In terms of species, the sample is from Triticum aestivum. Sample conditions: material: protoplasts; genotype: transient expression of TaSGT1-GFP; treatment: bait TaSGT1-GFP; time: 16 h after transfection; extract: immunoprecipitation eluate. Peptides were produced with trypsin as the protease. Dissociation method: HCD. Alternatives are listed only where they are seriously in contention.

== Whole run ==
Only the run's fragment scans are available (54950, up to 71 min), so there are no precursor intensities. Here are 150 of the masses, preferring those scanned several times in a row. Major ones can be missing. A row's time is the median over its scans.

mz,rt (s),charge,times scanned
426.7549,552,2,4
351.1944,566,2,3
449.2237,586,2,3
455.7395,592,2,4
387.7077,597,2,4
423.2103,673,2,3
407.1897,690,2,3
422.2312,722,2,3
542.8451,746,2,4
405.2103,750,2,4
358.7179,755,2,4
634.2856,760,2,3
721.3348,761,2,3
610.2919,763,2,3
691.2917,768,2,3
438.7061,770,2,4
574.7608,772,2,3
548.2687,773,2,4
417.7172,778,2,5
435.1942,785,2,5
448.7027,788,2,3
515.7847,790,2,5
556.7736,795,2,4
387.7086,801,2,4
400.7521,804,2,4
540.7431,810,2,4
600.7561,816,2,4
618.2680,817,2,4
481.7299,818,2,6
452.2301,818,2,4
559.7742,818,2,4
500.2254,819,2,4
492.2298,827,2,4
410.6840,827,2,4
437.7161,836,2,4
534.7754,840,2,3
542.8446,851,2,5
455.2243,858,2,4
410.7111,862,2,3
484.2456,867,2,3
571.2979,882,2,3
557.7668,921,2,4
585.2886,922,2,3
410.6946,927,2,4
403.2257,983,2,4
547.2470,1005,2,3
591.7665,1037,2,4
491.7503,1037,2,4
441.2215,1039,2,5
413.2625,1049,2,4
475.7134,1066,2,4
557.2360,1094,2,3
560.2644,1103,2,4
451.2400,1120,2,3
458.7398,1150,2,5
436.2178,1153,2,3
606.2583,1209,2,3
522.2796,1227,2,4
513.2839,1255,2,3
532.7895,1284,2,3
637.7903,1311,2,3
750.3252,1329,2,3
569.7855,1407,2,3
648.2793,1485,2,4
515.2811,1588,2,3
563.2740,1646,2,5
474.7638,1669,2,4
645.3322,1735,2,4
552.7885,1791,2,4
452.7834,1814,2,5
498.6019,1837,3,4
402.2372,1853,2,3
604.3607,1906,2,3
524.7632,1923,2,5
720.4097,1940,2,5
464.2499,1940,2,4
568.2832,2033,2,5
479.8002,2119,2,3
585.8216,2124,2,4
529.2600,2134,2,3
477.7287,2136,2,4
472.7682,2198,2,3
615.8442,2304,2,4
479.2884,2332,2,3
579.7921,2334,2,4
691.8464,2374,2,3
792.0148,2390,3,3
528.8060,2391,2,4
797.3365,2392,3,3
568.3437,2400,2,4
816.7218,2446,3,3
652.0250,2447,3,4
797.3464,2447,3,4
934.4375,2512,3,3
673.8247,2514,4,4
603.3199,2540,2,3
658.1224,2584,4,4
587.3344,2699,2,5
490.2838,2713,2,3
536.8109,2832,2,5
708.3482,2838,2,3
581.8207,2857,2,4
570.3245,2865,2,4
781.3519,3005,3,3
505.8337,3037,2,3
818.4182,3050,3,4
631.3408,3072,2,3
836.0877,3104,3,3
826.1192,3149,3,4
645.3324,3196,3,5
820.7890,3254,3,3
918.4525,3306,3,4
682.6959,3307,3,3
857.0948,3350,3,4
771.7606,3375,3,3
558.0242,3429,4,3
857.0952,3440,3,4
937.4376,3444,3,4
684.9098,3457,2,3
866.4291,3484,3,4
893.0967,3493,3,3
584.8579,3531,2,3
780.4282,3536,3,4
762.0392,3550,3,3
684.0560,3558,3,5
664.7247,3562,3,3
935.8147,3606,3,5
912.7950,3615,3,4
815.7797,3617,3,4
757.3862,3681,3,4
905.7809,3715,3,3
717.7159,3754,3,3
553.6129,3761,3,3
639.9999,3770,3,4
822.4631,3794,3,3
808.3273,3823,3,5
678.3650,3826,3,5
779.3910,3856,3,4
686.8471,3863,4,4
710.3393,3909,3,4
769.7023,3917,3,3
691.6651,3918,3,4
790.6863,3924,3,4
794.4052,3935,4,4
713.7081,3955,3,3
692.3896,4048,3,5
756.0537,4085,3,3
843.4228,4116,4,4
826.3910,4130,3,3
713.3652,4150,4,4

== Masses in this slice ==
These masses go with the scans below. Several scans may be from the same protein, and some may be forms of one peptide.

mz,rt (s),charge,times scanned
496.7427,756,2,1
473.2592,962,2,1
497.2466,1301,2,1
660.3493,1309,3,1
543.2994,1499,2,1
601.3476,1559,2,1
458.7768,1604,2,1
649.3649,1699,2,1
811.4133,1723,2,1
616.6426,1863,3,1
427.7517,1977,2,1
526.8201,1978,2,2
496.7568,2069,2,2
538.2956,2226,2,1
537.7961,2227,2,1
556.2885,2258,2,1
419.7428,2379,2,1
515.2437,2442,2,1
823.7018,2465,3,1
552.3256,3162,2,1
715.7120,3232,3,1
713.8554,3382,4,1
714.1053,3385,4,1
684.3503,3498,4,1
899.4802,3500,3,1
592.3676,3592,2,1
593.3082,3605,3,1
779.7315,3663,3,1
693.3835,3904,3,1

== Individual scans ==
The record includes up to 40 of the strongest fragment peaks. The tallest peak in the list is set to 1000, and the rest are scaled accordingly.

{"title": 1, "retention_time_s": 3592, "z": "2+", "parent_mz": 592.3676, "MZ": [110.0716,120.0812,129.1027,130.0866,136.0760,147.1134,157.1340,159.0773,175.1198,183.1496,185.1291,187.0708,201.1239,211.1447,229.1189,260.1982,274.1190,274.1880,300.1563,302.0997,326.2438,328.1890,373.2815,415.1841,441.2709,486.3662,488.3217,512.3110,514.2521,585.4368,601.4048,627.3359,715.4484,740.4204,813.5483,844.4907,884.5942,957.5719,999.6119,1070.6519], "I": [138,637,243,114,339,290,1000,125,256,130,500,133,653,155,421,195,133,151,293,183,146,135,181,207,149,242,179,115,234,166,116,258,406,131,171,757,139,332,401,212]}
Ranking:
- LADADIVLLLK - near certain
What each peak is: y1-H2O at 129.1027; y1-NH3 at 130.0866; y1 at 147.1134; a2 at 157.1340; b2 at 185.1291; y2 at 260.1982; b3 at 300.1563; internal DAD at 302.0997; internal IVL at 326.2438; internal DIV at 328.1890; y3 at 373.2815; internal DADI at 415.1841; internal DIVL at 441.2709; y4 at 486.3662; y5 at 585.4368; y7 at 813.5483; y9 at 999.6119; y10 at 1070.6519
Another precursor seems to contribute: DLIENLTVLR, charge 2, m/z 593.34; its peaks: y1 at 175.1198; b2 at 229.1189; y4 at 488.3217; y5 at 601.4048; y6 at 715.4484; y7 at 844.4907; y8 at 957.5719

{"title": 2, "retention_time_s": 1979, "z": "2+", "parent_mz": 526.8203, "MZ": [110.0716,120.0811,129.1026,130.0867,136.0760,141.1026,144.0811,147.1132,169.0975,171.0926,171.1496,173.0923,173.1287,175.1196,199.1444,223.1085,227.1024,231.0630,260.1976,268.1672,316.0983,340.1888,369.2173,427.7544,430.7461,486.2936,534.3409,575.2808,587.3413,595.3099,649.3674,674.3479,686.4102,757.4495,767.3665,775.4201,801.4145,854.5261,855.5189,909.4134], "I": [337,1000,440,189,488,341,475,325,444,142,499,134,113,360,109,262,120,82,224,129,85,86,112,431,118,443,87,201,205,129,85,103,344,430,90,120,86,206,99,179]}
Ranking:
- VVPAVTPEIK - near certain
What each peak is: y1-H2O at 129.1026; y1-NH3 at 130.0867; y1 at 147.1132; a2 at 171.1496; b2 at 199.1444; y2 at 260.1976; internal VPA at 268.1672; internal PEI at 340.1888; internal PAVT at 369.2173; y8^2 at 427.7544; y4 at 486.2936; y5 at 587.3413; internal PAVTPE at 595.3099; y6 at 686.4102; y7 at 757.4495

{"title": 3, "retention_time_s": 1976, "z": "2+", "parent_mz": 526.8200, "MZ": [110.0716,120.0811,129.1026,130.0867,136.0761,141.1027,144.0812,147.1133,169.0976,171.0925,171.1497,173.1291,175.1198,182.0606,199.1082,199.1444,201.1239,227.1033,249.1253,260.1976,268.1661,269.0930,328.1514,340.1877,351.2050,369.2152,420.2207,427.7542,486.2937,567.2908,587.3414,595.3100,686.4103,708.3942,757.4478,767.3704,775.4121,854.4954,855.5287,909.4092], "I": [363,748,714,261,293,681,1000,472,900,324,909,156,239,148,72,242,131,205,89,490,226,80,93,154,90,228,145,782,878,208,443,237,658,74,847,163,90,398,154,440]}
The same precursor as scan 2 and at about the same time. Recurring here: that scan's b2, y1, y2, y4, y5, y6, y7 and y8^2.
Ranking:
- VVPAVTPEIK - near certain
What each peak is: y1-H2O at 129.1026; y1-NH3 at 130.0867; internal PA-CO at 141.1027; y1 at 147.1133; internal PA at 169.0976; a2 at 171.1497; internal VT-CO at 173.1291; internal TP at 199.1082; b2 at 199.1444; internal VT at 201.1239; internal PE at 227.1033; y2 at 260.1976; internal VPA at 268.1661; internal TPE at 328.1514; internal PEI at 340.1877; internal PAVT at 369.2152; y8^2 at 427.7542; y4 at 486.2937; y5 at 587.3414; internal PAVTPE at 595.3100; y6 at 686.4103; y7 at 757.4478; y8 at 854.4954

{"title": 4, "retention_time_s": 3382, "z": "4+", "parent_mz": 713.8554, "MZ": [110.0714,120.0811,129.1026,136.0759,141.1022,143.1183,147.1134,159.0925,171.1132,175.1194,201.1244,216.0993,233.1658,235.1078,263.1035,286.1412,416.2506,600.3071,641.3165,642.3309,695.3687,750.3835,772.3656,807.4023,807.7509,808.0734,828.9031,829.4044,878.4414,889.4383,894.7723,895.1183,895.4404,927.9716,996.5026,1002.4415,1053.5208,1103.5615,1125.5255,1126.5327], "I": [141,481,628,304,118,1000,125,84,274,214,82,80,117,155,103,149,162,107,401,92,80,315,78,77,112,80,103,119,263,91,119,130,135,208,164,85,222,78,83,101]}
Ranking:
- GIDFTNVNHVVLFDYPRDPSEYVR - near certain
What each peak is: imm(H) at 110.0714; imm(F) at 120.0811; imm(Y) at 136.0759; a2 at 143.1183; b2 at 171.1132; y1 at 175.1194; internal TN at 216.0993; internal DF-CO at 235.1078; internal DF at 263.1035; b3 at 286.1412; y10^2 at 641.3165; y6 at 750.3835; y12^2 at 772.3656; y20^3 at 807.4023; y13^2 at 828.9031; y13^2+i at 829.4044; y14^2 at 878.4414; y22^3 at 894.7723; y15^2 at 927.9716; y16^2 at 996.5026; y17^2 at 1053.5208

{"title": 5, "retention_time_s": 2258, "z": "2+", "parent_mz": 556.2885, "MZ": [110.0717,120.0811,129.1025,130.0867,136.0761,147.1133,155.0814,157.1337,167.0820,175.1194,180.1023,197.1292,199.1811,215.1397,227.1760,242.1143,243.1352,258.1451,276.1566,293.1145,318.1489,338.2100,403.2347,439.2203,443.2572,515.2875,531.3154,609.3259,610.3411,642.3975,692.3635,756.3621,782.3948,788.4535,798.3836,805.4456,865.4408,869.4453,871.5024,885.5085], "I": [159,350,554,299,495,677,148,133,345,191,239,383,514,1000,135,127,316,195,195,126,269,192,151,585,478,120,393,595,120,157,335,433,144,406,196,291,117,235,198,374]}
Ranking:
- ELLM[+15.9949]GIYEK - near certain
What each peak is: y1-H2O at 129.1025; y1-NH3 at 130.0867; imm(Y) at 136.0761; y1 at 147.1133; internal LL-CO at 199.1811; a2 at 215.1397; internal LL at 227.1760; b2 at 243.1352; y2-H2O at 258.1451; y2 at 276.1566; internal YE at 293.1145; internal LM[+15.9949]G at 318.1489; b3-H2O at 338.2100; y3 at 439.2203; y5 at 609.3259; y6-CH4SO at 692.3635; y6 at 756.3621; y7-CH4SO at 805.4456; y7 at 869.4453

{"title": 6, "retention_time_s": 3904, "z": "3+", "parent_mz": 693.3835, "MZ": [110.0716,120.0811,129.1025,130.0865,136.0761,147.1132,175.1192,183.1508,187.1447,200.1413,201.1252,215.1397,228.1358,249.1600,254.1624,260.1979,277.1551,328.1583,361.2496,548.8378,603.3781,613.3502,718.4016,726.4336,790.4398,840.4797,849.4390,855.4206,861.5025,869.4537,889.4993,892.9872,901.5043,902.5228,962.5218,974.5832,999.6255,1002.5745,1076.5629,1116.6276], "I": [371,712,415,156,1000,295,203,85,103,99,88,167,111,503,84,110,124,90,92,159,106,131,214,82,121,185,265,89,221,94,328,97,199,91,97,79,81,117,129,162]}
Ranking:
- YLPRPYVINLMDELTLK - near certain
What each peak is: y1-H2O at 129.1025; y1-NH3 at 130.0865; imm(Y) at 136.0761; y1 at 147.1132; internal LT-CO at 187.1447; internal IN-CO at 200.1413; internal LT at 215.1397; internal IN at 228.1358; a2 at 249.1600; internal PR at 254.1624; y2 at 260.1979; b2 at 277.1551; y3 at 361.2496; y5 at 603.3781; internal PRPYV at 613.3502; y6 at 718.4016; internal PRPYVI at 726.4336; b6 at 790.4398; y7 at 849.4390; a7 at 861.5025; b7 at 889.4993; y15-NH3^2 at 892.9872; y15^2 at 901.5043; y8 at 962.5218; a8 at 974.5832; b8 at 1002.5745; y9 at 1076.5629; b9 at 1116.6276

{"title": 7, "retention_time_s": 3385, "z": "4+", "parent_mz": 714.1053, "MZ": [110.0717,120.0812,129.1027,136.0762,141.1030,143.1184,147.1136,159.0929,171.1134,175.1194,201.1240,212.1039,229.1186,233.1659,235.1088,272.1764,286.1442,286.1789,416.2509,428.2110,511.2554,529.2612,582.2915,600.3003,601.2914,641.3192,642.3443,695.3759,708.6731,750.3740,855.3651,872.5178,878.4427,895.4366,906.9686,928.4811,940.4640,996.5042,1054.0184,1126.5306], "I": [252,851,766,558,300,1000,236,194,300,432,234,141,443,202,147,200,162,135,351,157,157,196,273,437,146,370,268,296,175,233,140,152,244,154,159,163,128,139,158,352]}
Ranking:
- GIDFTNVNHVVLFDYPRDPSEYVR selected as M+1 - likely
- GIDFTNVN[+0.9840]HVVLFDYPRDPSEYVR - long shot
A deamidated peptide is hard to tell from a heavier isotope of the unmodified one.
What each peak is (first sequence): imm(H) at 110.0717; imm(F) at 120.0812; imm(Y) at 136.0762; a2 at 143.1184; b2 at 171.1134; y1 at 175.1194; internal ID-CO at 201.1240; internal ID at 229.1186; b3 at 286.1442; y8^2 at 511.2554; y10^2 at 641.3192; y6 at 750.3740; y14^2 at 878.4427; y16^2 at 996.5042

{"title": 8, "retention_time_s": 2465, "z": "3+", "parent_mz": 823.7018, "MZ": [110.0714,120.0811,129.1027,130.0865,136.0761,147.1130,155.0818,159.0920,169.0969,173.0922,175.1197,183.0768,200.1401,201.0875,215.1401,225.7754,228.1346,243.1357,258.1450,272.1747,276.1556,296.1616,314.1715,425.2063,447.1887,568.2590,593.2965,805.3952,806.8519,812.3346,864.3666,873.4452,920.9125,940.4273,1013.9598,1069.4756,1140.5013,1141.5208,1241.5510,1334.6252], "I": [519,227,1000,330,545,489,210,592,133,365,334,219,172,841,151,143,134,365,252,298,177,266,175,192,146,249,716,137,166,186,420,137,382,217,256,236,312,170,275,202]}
Ranking:
- EALEWLDENQTAEKEDYEEK - near certain
What each peak is: y1-H2O at 129.1027; y1-NH3 at 130.0865; imm(Y) at 136.0761; y1 at 147.1130; imm(W) at 159.0920; a2 at 173.0922; b2-H2O at 183.0768; b2 at 201.0875; internal LE-CO at 215.1401; internal LE at 243.1357; y2-H2O at 258.1450; y2 at 276.1556; b3-H2O at 296.1616; b3 at 314.1715; b4-H2O at 425.2063; y4 at 568.2590; y13^2 at 806.8519; y6 at 812.3346; y14^2 at 864.3666; y15^2 at 920.9125; y7 at 940.4273; y16^2 at 1013.9598; y8 at 1069.4756; y9 at 1140.5013; y10 at 1241.5510

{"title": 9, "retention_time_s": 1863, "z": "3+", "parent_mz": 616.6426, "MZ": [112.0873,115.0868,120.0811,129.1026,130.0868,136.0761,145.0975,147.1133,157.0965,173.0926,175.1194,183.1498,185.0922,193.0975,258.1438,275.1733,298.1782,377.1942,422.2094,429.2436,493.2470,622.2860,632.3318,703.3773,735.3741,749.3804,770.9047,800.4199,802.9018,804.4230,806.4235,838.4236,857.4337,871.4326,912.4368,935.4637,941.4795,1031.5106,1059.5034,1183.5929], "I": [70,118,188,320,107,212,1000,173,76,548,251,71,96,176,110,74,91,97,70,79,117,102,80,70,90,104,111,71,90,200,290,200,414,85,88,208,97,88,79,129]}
Ranking:
- TAANEDRLIELEAM[+15.9949]QK - near certain
What each peak is: imm(R-NH3) at 112.0873; y1-H2O at 129.1026; y1-NH3 at 130.0868; a2 at 145.0975; y1 at 147.1133; b2 at 173.0926; y2-NH3 at 258.1438; y2 at 275.1733; y3 at 422.2094; y4 at 493.2470; y5 at 622.2860; y6 at 735.3741; y13-CH4SO^2 at 770.9047; y7-CH4SO at 800.4199; y13^2 at 802.9018; y14-CH4SO^2 at 806.4235; y14^2 at 838.4236; b8 at 871.4326

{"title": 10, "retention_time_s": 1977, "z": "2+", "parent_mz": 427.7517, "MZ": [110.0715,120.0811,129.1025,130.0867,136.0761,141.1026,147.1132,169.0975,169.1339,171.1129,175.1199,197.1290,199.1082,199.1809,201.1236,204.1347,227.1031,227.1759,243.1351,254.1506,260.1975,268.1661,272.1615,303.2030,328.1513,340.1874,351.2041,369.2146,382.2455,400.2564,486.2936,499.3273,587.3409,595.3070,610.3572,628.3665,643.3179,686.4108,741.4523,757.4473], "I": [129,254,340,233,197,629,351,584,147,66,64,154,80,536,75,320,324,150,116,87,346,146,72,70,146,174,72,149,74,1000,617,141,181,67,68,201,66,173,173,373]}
Relative to scan 3, this peptide measures about 198.14 Da lighter. The peaks in common include scan 3's y1, y2, y4, y5, y6 and y7.
Ranking:
- PAVTPEIK - near certain
What each peak is: y1-H2O at 129.1025; y1-NH3 at 130.0867; a2 at 141.1026; y1 at 147.1132; b2 at 169.0975; internal AV at 171.1129; internal TP at 199.1082; internal VT at 201.1236; internal PE at 227.1031; internal EI at 243.1351; internal AVT-H2O at 254.1506; y2 at 260.1975; b3 at 268.1661; internal AVT at 272.1615; internal TPE at 328.1513; internal PEI at 340.1874; b4-H2O at 351.2041; b4 at 369.2146; y4 at 486.2936; y5 at 587.3409; b6 at 595.3070; y6 at 686.4108; y7 at 757.4473

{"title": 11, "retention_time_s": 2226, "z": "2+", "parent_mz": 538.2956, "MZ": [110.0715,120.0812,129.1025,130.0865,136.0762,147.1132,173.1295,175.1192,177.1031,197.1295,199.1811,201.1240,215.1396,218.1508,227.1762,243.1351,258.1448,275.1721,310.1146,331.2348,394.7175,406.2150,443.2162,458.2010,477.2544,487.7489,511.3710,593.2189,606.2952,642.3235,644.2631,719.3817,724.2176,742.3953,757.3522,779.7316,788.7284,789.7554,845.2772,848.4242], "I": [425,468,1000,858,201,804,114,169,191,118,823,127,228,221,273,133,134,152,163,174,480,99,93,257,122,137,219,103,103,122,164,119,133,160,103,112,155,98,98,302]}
Ranking:
- LIELEAMQK selected as M+1 - near certain
What each peak is: y1-H2O at 129.1025; y1-NH3 at 130.0865; y1 at 147.1132; a2 at 199.1811; b2 at 227.1762; y2-NH3 at 258.1448; y2 at 275.1721; y3 at 406.2150; internal ELEA at 443.2162; y4 at 477.2544; y5 at 606.2952; y6 at 719.3817; y7 at 848.4242

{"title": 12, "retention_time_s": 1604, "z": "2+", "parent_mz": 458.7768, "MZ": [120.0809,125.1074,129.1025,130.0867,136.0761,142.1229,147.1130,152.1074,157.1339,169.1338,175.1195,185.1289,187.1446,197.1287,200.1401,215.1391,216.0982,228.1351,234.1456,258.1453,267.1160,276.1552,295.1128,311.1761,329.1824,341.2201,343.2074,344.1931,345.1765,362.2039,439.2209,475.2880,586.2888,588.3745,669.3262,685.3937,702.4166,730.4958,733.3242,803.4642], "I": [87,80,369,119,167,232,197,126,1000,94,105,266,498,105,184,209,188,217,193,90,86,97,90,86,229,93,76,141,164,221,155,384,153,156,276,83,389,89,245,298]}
Ranking:
- LTNILQSK - near certain
What each peak is: y1-H2O at 129.1025; y1-NH3 at 130.0867; y1 at 147.1130; a2 at 187.1446; b2-H2O at 197.1287; internal NI-CO at 200.1401; b2 at 215.1391; internal TN at 216.0982; internal NI at 228.1351; y2 at 234.1456; b3 at 329.1824; internal NIL at 341.2201; y3-H2O at 344.1931; y3-NH3 at 345.1765; y3 at 362.2039; y4 at 475.2880; y5 at 588.3745; y6-NH3 at 685.3937; y6 at 702.4166; y7 at 803.4642

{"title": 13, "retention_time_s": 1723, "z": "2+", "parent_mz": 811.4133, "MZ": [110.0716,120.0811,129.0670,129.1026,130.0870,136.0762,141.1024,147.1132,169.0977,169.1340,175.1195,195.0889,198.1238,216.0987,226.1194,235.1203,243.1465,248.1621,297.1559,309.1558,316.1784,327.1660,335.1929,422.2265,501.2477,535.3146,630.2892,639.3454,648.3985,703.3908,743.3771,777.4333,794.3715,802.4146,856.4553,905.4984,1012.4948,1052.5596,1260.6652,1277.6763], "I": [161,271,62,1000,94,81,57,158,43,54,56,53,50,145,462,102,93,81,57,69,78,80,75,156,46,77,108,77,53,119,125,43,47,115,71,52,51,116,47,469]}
Ranking:
- HPVYITEGSYTNIK - toss-up
What each peak is: imm(H) at 110.0716; y1-H2O at 129.1026; y1-NH3 at 130.0870; imm(Y) at 136.0762; y1 at 147.1132; b2 at 235.1203; b3-H2O at 316.1784; p-H2O^2 at 802.4146; y9 at 1012.4948

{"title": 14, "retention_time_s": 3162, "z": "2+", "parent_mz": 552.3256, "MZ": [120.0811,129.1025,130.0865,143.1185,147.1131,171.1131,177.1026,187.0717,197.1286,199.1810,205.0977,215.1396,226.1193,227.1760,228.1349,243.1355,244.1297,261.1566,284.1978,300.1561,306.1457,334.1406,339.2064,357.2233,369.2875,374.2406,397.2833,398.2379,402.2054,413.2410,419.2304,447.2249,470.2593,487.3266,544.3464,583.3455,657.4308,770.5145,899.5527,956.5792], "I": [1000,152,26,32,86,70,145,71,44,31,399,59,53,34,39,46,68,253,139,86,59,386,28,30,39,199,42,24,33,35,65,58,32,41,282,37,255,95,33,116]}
Ranking:
- FGEIIGILNK - near certain
What each peak is: imm(F) at 120.0811; y1-H2O at 129.1025; y1-NH3 at 130.0865; internal IG-CO at 143.1185; y1 at 147.1131; internal IG at 171.1131; a2 at 177.1026; internal GE at 187.0717; internal II-CO at 199.1810; b2 at 205.0977; internal EI-CO at 215.1396; internal II at 227.1760; internal LN at 228.1349; internal EI at 243.1355; y2-NH3 at 244.1297; y2 at 261.1566; internal IIG at 284.1978; internal GEI at 300.1561; a3 at 306.1457; b3 at 334.1406; y3 at 374.2406; internal IIGI at 397.2833; internal GILN at 398.2379; internal GEII at 413.2410; a4 at 419.2304; b4 at 447.2249; y4 at 487.3266; y5 at 544.3464; y6 at 657.4308; y7 at 770.5145; y8 at 899.5527; y9 at 956.5792

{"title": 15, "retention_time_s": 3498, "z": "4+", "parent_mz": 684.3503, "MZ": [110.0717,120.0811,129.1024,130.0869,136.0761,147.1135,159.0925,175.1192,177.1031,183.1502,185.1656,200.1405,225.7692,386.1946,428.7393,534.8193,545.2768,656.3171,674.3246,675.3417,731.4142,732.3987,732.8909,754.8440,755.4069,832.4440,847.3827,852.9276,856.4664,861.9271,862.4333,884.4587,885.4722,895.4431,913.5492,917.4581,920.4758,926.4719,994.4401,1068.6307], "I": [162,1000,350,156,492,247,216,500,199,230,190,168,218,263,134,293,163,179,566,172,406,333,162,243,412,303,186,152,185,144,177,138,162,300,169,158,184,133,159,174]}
Ranking:
- GFERPSPIQEESIPIALTGSDILAR plus a potassium ion in place of a proton (+37.956 Da), site not determined - toss-up
What each peak is: imm(F) at 120.0811; y1 at 175.1192; a2 at 177.1031; b7^2 at 386.1946; b6-H2O at 656.3171; b6 at 674.3246; y7 at 731.4142; b13^2 at 754.8440; y8 at 832.4440; y16-H2O^2 at 852.9276; a8 at 856.4664; y16^2 at 861.9271; y16^2+i at 862.4333; b8 at 884.4587; b16^2 at 895.4431; y17-NH3^2 at 917.4581

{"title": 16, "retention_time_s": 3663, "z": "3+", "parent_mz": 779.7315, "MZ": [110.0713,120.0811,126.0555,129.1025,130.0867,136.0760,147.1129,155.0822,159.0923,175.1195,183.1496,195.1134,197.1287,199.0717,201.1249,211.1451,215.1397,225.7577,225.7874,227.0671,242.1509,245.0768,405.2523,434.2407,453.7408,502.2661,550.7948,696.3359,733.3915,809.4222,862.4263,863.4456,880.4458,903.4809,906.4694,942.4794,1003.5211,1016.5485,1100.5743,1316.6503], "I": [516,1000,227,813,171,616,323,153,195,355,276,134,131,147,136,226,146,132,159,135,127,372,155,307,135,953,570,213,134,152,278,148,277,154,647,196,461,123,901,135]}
Ranking:
- EDLPPPLTSASEPPPLFDGTTR - very likely
What each peak is: imm(F) at 120.0811; y1 at 175.1195; internal LP-CO at 183.1496; internal PP at 195.1134; internal LT-H2O at 197.1287; internal LP at 211.1451; internal LT at 215.1397; b2-H2O at 227.0671; b2 at 245.0768; internal LPPP at 405.2523; y4 at 434.2407; y8^2 at 453.7408; y9^2 at 502.2661; y10^2 at 550.7948; y6 at 696.3359; y7 at 809.4222; b8 at 863.4456; y8 at 906.4694; y9 at 1003.5211; y10 at 1100.5743; y12 at 1316.6503

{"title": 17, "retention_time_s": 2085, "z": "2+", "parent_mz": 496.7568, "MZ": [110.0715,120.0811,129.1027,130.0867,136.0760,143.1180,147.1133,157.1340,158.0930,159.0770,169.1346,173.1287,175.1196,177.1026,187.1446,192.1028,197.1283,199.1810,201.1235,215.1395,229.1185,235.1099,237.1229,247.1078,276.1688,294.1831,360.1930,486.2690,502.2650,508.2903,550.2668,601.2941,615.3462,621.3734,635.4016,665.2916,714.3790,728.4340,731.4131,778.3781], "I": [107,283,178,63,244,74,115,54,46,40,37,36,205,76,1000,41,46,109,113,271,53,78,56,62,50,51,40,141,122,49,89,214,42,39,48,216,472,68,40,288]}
Ranking:
- TLLDM[+15.9949]VER - near certain
What each peak is: y1-NH3 at 158.0930; y1 at 175.1196; a2 at 187.1446; b2-H2O at 197.1283; internal LD-CO at 201.1235; b2 at 215.1395; internal LD at 229.1185; y4-CH4SO at 486.2690; y4 at 550.2668; y5-CH4SO at 601.2941; y5 at 665.2916; y6-CH4SO at 714.3790; y6 at 778.3781

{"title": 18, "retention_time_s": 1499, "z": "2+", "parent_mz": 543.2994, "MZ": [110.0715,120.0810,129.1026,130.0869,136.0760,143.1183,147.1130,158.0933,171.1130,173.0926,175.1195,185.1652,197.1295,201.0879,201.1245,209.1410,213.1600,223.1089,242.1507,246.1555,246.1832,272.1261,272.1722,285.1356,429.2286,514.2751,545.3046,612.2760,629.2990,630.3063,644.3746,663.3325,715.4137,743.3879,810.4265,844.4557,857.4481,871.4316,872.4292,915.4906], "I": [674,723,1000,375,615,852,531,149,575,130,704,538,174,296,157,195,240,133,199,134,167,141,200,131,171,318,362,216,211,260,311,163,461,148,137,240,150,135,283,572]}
Ranking:
- AVAEAVAVEAR - near certain
What each peak is: a2 at 143.1183; y1-NH3 at 158.0933; b2 at 171.1130; y1 at 175.1195; b3 at 242.1507; y2 at 246.1555; internal AEA at 272.1261; y5 at 545.3046; y6 at 644.3746; y7 at 715.4137; y8 at 844.4557; y9 at 915.4906

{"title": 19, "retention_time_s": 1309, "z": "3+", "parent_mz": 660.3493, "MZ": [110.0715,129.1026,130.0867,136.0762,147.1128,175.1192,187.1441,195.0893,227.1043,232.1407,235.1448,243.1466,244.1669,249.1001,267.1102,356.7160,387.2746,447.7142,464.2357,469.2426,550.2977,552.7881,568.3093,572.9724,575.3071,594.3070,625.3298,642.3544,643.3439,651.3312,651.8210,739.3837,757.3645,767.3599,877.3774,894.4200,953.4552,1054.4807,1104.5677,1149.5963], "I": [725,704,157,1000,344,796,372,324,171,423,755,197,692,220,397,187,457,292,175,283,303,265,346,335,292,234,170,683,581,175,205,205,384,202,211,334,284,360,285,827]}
Ranking:
- VYPENKVPALEHNNQVK - toss-up
What each peak is: imm(H) at 110.0715; y1-H2O at 129.1026; y1-NH3 at 130.0867; imm(Y) at 136.0762; y1 at 147.1128; a2 at 235.1448; internal PENK at 469.2426; internal PENKV at 568.3093; y15^3 at 572.9724; y10^2 at 575.3071; y6 at 739.3837; y10 at 1149.5963

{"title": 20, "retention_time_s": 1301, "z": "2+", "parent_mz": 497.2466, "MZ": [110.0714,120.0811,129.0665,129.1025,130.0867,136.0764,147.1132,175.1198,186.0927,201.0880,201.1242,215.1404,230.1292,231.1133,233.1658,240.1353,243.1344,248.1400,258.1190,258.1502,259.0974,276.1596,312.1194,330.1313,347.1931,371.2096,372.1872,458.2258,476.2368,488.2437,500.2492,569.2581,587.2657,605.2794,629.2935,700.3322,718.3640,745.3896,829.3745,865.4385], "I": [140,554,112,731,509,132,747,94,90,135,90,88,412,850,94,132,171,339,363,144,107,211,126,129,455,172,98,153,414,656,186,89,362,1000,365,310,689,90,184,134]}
Ranking:
- QFIEEAEK - near certain
What each peak is: imm(F) at 120.0811; y1-H2O at 129.1025; y1-NH3 at 130.0867; y1 at 147.1132; internal EA at 201.0880; internal IE-CO at 215.1404; internal IE at 243.1344; a2 at 248.1400; y2 at 276.1596; internal EEA-H2O at 312.1194; internal EEA at 330.1313; y3 at 347.1931; b3-H2O at 371.2096; y4-H2O at 458.2258; y4 at 476.2368; p-H2O^2 at 488.2437; b4-H2O at 500.2492; y5-H2O at 587.2657; y5 at 605.2794; b5-H2O at 629.2935; b6-H2O at 700.3322; y6 at 718.3640; b7-H2O at 829.3745; y7 at 865.4385

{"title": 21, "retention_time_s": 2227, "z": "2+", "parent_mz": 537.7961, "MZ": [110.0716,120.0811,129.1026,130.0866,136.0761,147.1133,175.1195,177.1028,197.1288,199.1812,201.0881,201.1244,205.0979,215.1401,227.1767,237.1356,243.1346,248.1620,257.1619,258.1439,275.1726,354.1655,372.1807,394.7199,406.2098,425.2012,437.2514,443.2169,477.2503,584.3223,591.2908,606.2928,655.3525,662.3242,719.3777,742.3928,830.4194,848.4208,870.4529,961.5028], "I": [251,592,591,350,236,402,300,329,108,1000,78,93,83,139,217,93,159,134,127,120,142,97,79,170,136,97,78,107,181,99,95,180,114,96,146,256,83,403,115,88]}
Ranking:
- LIELEAMQK - near certain
What each peak is: y1-H2O at 129.1026; y1-NH3 at 130.0866; y1 at 147.1133; a2 at 199.1812; internal EA at 201.0881; internal IE-CO at 215.1401; b2 at 227.1767; internal IE at 243.1346; y2-H2O at 257.1619; y2-NH3 at 258.1439; y2 at 275.1726; internal ELE-H2O at 354.1655; internal ELE at 372.1807; y3 at 406.2098; internal ELEA at 443.2169; y4 at 477.2503; y5 at 606.2928; y6 at 719.3777; y7 at 848.4208; y8 at 961.5028

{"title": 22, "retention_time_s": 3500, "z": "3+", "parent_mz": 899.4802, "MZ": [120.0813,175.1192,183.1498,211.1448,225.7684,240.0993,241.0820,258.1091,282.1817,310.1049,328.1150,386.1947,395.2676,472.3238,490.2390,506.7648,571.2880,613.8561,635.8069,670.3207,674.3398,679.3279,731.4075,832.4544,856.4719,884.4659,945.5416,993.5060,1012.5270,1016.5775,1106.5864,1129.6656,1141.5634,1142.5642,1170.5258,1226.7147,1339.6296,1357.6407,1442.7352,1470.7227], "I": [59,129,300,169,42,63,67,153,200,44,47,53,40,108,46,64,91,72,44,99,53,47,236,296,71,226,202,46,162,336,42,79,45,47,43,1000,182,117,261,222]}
Ranking:
- GFERPSPIQEESIPIALTGSDILAR - near certain
What each peak is: imm(F) at 120.0813; y1 at 175.1192; internal PI-CO at 183.1498; internal PI at 211.1448; internal QE-H2O at 240.0993; internal QE at 258.1091; internal PIA at 282.1817; b7^2 at 386.1947; internal IPIA at 395.2676; y4 at 472.3238; b4 at 490.2390; b9^2 at 506.7648; b10^2 at 571.2880; y12^2 at 613.8561; b11^2 at 635.8069; b12-H2O^2 at 670.3207; b12^2 at 679.3279; y7 at 731.4075; y8 at 832.4544; a8 at 856.4719; b8 at 884.4659; y9 at 945.5416; b9 at 1012.5270; y10 at 1016.5775; y11 at 1129.6656; b10 at 1141.5634; b10+i at 1142.5642; y12 at 1226.7147; b12-H2O at 1339.6296; b12 at 1357.6407; a13 at 1442.7352; b13 at 1470.7227

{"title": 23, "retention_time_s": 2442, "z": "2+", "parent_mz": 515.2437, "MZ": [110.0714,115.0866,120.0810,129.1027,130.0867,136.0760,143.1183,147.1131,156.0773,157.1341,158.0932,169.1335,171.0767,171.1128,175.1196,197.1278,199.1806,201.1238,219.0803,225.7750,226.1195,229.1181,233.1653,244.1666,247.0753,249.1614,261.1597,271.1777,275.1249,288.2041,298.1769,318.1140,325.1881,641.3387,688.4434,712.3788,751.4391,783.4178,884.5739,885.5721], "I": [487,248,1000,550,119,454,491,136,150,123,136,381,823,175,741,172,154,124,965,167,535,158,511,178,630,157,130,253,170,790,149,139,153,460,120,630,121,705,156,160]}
Ranking:
- DMAAGFYVR - near certain
What each peak is: imm(F) at 120.0810; imm(Y) at 136.0760; y1-NH3 at 158.0932; y1 at 175.1196; a2 at 219.0803; b2 at 247.0753; b3 at 318.1140; y5 at 641.3387; y6 at 712.3788; y7 at 783.4178

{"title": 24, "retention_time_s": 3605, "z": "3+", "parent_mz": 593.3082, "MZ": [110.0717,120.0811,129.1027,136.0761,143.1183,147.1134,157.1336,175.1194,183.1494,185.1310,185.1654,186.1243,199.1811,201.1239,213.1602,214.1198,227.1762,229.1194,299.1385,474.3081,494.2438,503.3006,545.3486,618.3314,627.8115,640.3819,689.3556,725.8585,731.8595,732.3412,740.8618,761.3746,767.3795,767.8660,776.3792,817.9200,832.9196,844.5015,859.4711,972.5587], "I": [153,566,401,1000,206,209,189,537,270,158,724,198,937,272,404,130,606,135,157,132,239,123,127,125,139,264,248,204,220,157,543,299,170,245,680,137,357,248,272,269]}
Ranking:
- LLAPEFQPSVEQLIR with a calcium ion in place of two protons (+37.947 Da) (unlocalised) - toss-up
What each peak is: imm(F) at 120.0811; internal LA-CO at 157.1336; y1 at 175.1194; internal LA at 185.1310; a2 at 199.1811; internal VE-CO at 201.1239; b2 at 227.1762; internal VE at 229.1194; y12^3 at 494.2438; y5-H2O at 640.3819; y12-H2O^2 at 731.8595; y12-NH3^2 at 732.3412; y12^2 at 740.8618; y13-H2O^2 at 767.3795; y13-NH3^2 at 767.8660; y13^2 at 776.3792; y14^2 at 832.9196

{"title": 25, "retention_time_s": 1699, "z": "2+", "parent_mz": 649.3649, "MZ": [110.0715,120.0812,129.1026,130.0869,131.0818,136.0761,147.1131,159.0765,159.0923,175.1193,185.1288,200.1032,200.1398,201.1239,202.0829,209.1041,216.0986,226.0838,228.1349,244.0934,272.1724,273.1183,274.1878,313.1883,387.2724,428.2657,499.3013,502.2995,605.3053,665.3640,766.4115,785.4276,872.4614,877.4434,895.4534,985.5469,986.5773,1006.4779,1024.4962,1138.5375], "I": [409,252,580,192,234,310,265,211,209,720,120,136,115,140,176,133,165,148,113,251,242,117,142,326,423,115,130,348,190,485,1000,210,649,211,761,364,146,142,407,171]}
Ranking:
- IAQLSNTAAGVPR - near certain
What each peak is: y1 at 175.1193; b2 at 185.1288; internal AAG at 200.1032; internal AGV at 228.1349; y2 at 272.1724; b3 at 313.1883; y4 at 428.2657; y5 at 499.3013; y8 at 785.4276; y9 at 872.4614; y10 at 985.5469
Another precursor seems to contribute: ASNEETYDLVR, charge 2, m/z 648.81; its peaks: b2 at 159.0765; b3 at 273.1183; y2 at 274.1878; y3 at 387.2724; y4 at 502.2995; y5 at 665.3640; y6 at 766.4115; y7 at 895.4534; y8 at 1024.4962; y9 at 1138.5375

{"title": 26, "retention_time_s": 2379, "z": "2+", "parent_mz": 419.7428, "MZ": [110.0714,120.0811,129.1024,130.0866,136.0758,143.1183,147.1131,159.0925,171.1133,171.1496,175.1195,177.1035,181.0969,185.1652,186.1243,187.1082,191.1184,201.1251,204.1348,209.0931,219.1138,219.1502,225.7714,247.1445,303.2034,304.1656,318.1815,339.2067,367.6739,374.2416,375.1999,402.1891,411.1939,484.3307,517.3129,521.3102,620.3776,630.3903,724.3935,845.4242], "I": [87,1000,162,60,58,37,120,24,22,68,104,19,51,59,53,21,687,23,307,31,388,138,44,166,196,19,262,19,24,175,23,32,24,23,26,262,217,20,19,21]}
Ranking:
- AFVFAVGK - very likely
What each peak is: imm(F) at 120.0811; y1-H2O at 129.1024; y1-NH3 at 130.0866; internal AV-CO at 143.1183; y1 at 147.1131; internal AV at 171.1133; y2-H2O at 186.1243; y2-NH3 at 187.1082; a2 at 191.1184; y2 at 204.1348; b2 at 219.1138; internal FV-CO at 219.1502; internal FV at 247.1445; y3 at 303.2034; b3 at 318.1815; y4 at 374.2416; y5 at 521.3102; y6 at 620.3776

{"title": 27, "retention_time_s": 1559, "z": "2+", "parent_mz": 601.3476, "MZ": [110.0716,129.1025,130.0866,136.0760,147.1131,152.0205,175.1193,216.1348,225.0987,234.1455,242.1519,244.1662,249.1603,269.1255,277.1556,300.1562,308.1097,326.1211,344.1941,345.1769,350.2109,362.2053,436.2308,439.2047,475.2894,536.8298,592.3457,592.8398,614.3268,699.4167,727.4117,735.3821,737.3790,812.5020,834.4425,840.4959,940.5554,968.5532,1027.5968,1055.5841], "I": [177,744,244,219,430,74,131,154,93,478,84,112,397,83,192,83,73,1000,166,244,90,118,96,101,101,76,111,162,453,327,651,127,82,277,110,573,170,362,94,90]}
Against scan 12, this peptide measures about 285.14 Da heavier. The peaks in common include scan 12's y1, y2, y3 and y4. Shifted by that mass: that scan's b3 to 614.3268 (b5 here).
Ranking:
- ERLTNILQSK - near certain
What each peak is: y1-H2O at 129.1025; y1-NH3 at 130.0866; y1 at 147.1131; y2-H2O at 216.1348; y2 at 234.1455; internal LQ at 242.1519; b2-NH3 at 269.1255; y3-H2O at 344.1941; y3-NH3 at 345.1769; y3 at 362.2053; y4 at 475.2894; y9^2 at 536.8298; p-H2O^2 at 592.3457; p-NH3^2 at 592.8398; b5 at 614.3268; a6 at 699.4167; b6 at 727.4117; a7 at 812.5020; b7 at 840.4959; a8 at 940.5554; b8 at 968.5532; a9 at 1027.5968; b9 at 1055.5841

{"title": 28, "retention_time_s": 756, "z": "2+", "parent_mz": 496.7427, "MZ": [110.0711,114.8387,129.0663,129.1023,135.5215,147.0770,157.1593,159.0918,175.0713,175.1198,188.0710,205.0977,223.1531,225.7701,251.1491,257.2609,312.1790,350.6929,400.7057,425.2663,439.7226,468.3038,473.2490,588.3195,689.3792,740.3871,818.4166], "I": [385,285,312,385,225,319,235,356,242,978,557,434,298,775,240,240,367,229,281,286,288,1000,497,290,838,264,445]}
Ranking:
- SSETYLHR - near certain
What each peak is: imm(H) at 110.0711; a2 at 147.0770; b2 at 175.0713; y1 at 175.1198; internal LH at 251.1491; y2 at 312.1790; y6-H2O^2 at 400.7057; y3 at 425.2663; y4 at 588.3195; y5 at 689.3792; y6 at 818.4166

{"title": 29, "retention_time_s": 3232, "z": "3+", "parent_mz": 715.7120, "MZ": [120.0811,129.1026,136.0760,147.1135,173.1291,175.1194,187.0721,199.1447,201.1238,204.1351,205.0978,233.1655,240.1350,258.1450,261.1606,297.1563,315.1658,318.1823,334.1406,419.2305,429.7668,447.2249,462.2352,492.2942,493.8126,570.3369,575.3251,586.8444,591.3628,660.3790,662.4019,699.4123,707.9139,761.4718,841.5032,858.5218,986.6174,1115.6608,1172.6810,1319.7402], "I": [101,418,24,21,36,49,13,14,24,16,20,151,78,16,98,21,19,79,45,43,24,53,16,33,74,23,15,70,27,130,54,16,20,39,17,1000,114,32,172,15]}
Ranking:
- SKGDVSDEAAAAVDKIEAALGK - toss-up
- SISNLTSLHVVNLSSNAFGGK - long shot
Different peptides fit this precursor.
What each peak is (first sequence): y1-H2O at 129.1026; y1 at 147.1135; y2 at 204.1351

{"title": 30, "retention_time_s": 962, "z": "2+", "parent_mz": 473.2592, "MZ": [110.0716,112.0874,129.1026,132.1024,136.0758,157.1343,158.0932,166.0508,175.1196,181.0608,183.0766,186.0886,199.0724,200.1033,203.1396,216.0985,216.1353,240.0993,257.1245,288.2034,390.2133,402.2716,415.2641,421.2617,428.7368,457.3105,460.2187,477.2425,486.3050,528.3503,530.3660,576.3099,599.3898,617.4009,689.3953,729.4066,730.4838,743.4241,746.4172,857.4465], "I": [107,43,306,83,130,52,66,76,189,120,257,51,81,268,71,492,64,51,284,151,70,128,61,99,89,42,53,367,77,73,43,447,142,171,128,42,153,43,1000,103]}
Ranking:
- AQGLVSSGAR - near certain
What each peak is: imm(R-NH3) at 112.0874; y1-NH3 at 158.0932; y1 at 175.1196; b2-NH3 at 183.0766; internal QG at 186.0886; b2 at 200.1033; internal SGA at 216.0985; b3-NH3 at 240.0993; b3 at 257.1245; y4 at 390.2133; y9-H2O^2 at 428.7368; y5-NH3 at 460.2187; y5 at 477.2425; y6 at 576.3099; y7 at 689.3953; y8 at 746.4172; y9-NH3 at 857.4465

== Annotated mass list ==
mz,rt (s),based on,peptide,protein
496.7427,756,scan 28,SSETYLHR,a variant or close relative of RNA helicase (A0A3B5ZSM5)
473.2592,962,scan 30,AQGLVSSGAR,"3-hydroxyisobutyrate dehydrogenase-like 1, mitochondrial (A0A9R1F7T2)"
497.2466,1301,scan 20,QFIEEAEK,Uncharacterized protein (A0A9R1MUW8)
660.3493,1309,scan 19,VYPENKVPALEHNNQVK (uncertain),"GST N-terminal domain-containing protein (A0A9R1GN40), if the peptide is right"
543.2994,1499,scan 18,AVAEAVAVEAR,Fibronectin type III-like domain-containing protein (A0A9R1EGH9)
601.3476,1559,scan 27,ERLTNILQSK,Uncharacterized protein (A0A3B6BXY3)
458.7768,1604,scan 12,LTNILQSK,Uncharacterized protein (A0A3B6BXY3)
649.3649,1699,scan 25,IAQLSNTAAGVPR,Fibronectin type III-like domain-containing protein (A0A9R1EGH9)
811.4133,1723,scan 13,HPVYITEGSYTNIK (uncertain),-
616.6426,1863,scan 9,TAANEDRLIELEAM[+15.9949]QK,Uncharacterized protein (A0A3B6BXY3)
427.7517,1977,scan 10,PAVTPEIK,S1 motif domain-containing protein (A0A9R1K670)
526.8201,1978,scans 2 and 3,VVPAVTPEIK,S1 motif domain-containing protein (A0A9R1K670)
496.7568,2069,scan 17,TLLDM[+15.9949]VER,Uncharacterized protein (A0A3B6BXY3)
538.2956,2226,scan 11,LIELEAMQK selected as M+1,Uncharacterized protein (A0A3B6BXY3)
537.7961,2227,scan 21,LIELEAMQK,Uncharacterized protein (A0A3B6BXY3)
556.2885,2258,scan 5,ELLM[+15.9949]GIYEK,RNA helicase (A0A3B5ZSM5)
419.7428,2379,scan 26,AFVFAVGK,RNA helicase (A0A3B6JRN1)
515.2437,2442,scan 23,DMAAGFYVR,"3-hydroxyisobutyrate dehydrogenase-like 1, mitochondrial (A0A9R1F7T2)"
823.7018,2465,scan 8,EALEWLDENQTAEKEDYEEK,ER molecular chaperone (R9W6A6)
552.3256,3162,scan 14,FGEIIGILNK,Uncharacterized protein (A0A9R1MUW8)
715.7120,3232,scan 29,SKGDVSDEAAAAVDKIEAALGK (uncertain),"GST N-terminal domain-containing protein (A0A9R1GN40), if the peptide is right"
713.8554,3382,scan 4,GIDFTNVNHVVLFDYPRDPSEYVR,RNA helicase (A0A3B6JRN1)
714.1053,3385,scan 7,GIDFTNVNHVVLFDYPRDPSEYVR selected as M+1 (uncertain),RNA helicase (A0A3B6JRN1)
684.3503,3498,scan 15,GFERPSPIQEESIPIALTGSDILAR with a potassium ion in place of a proton (+37.956 Da) (unlocalised) (only a guess),"RNA helicase (A0A3B5ZSM5), if the peptide is right"
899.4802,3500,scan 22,GFERPSPIQEESIPIALTGSDILAR,RNA helicase (A0A3B5ZSM5)
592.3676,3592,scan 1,LADADIVLLLK,Phospholipase A-2-activating protein (A0A9R1EU02)
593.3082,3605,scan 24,LLAPEFQPSVEQLIR with a calcium ion in place of two protons (+37.947 Da) (unlocalised) (only a guess),"RNA helicase (A0A3B5ZSM5), if the peptide is right"
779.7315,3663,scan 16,EDLPPPLTSASEPPPLFDGTTR,GST N-terminal domain-containing protein (A0A9R1GN40)
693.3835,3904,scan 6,YLPRPYVINLMDELTLK,RNA helicase (A0A3B5ZSM5)

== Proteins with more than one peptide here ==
- Scans 2, 3 and 10: 2 peptides of S1 motif domain-containing protein (CFC21_051933, A0A9R1K670). These scans cover residues 176-185 of its 339 residues.
- Scans 4, 7 and 26: 2 peptides of RNA helicase (LOC123099202, A0A3B6JRN1). These scans cover residues 592-615 and 630-637 of its 661 residues.
- Scans 5, 6, 22 and 28: 4 peptides of RNA helicase (LOC123181200, A0A3B5ZSM5) or of its close relatives. Scans 15 and 24 may belong here too.
- Scans 9, 11, 12, 17, 21 and 27: 5 peptides of Uncharacterized protein (LOC123043248, A0A3B6BXY3). These scans cover residues 148-163, 184-193 and 198-205 of its 248 residues.
- Scans 14 and 20: 2 peptides of Uncharacterized protein (CFC21_093032, A0A9R1MUW8). These scans cover residues 109-126 of its 222 residues.
- Scans 18 and 25: 2 peptides of Fibronectin type III-like domain-containing protein (CFC21_024504, A0A9R1EGH9). These scans cover residues 65-77 and 130-140 of its 773 residues.
- Scans 23 and 30: 2 peptides of 3-hydroxyisobutyrate dehydrogenase-like 1, mitochondrial (CFC21_036041, A0A9R1F7T2). These scans cover residues 81-90 and 271-279 of its 342 residues.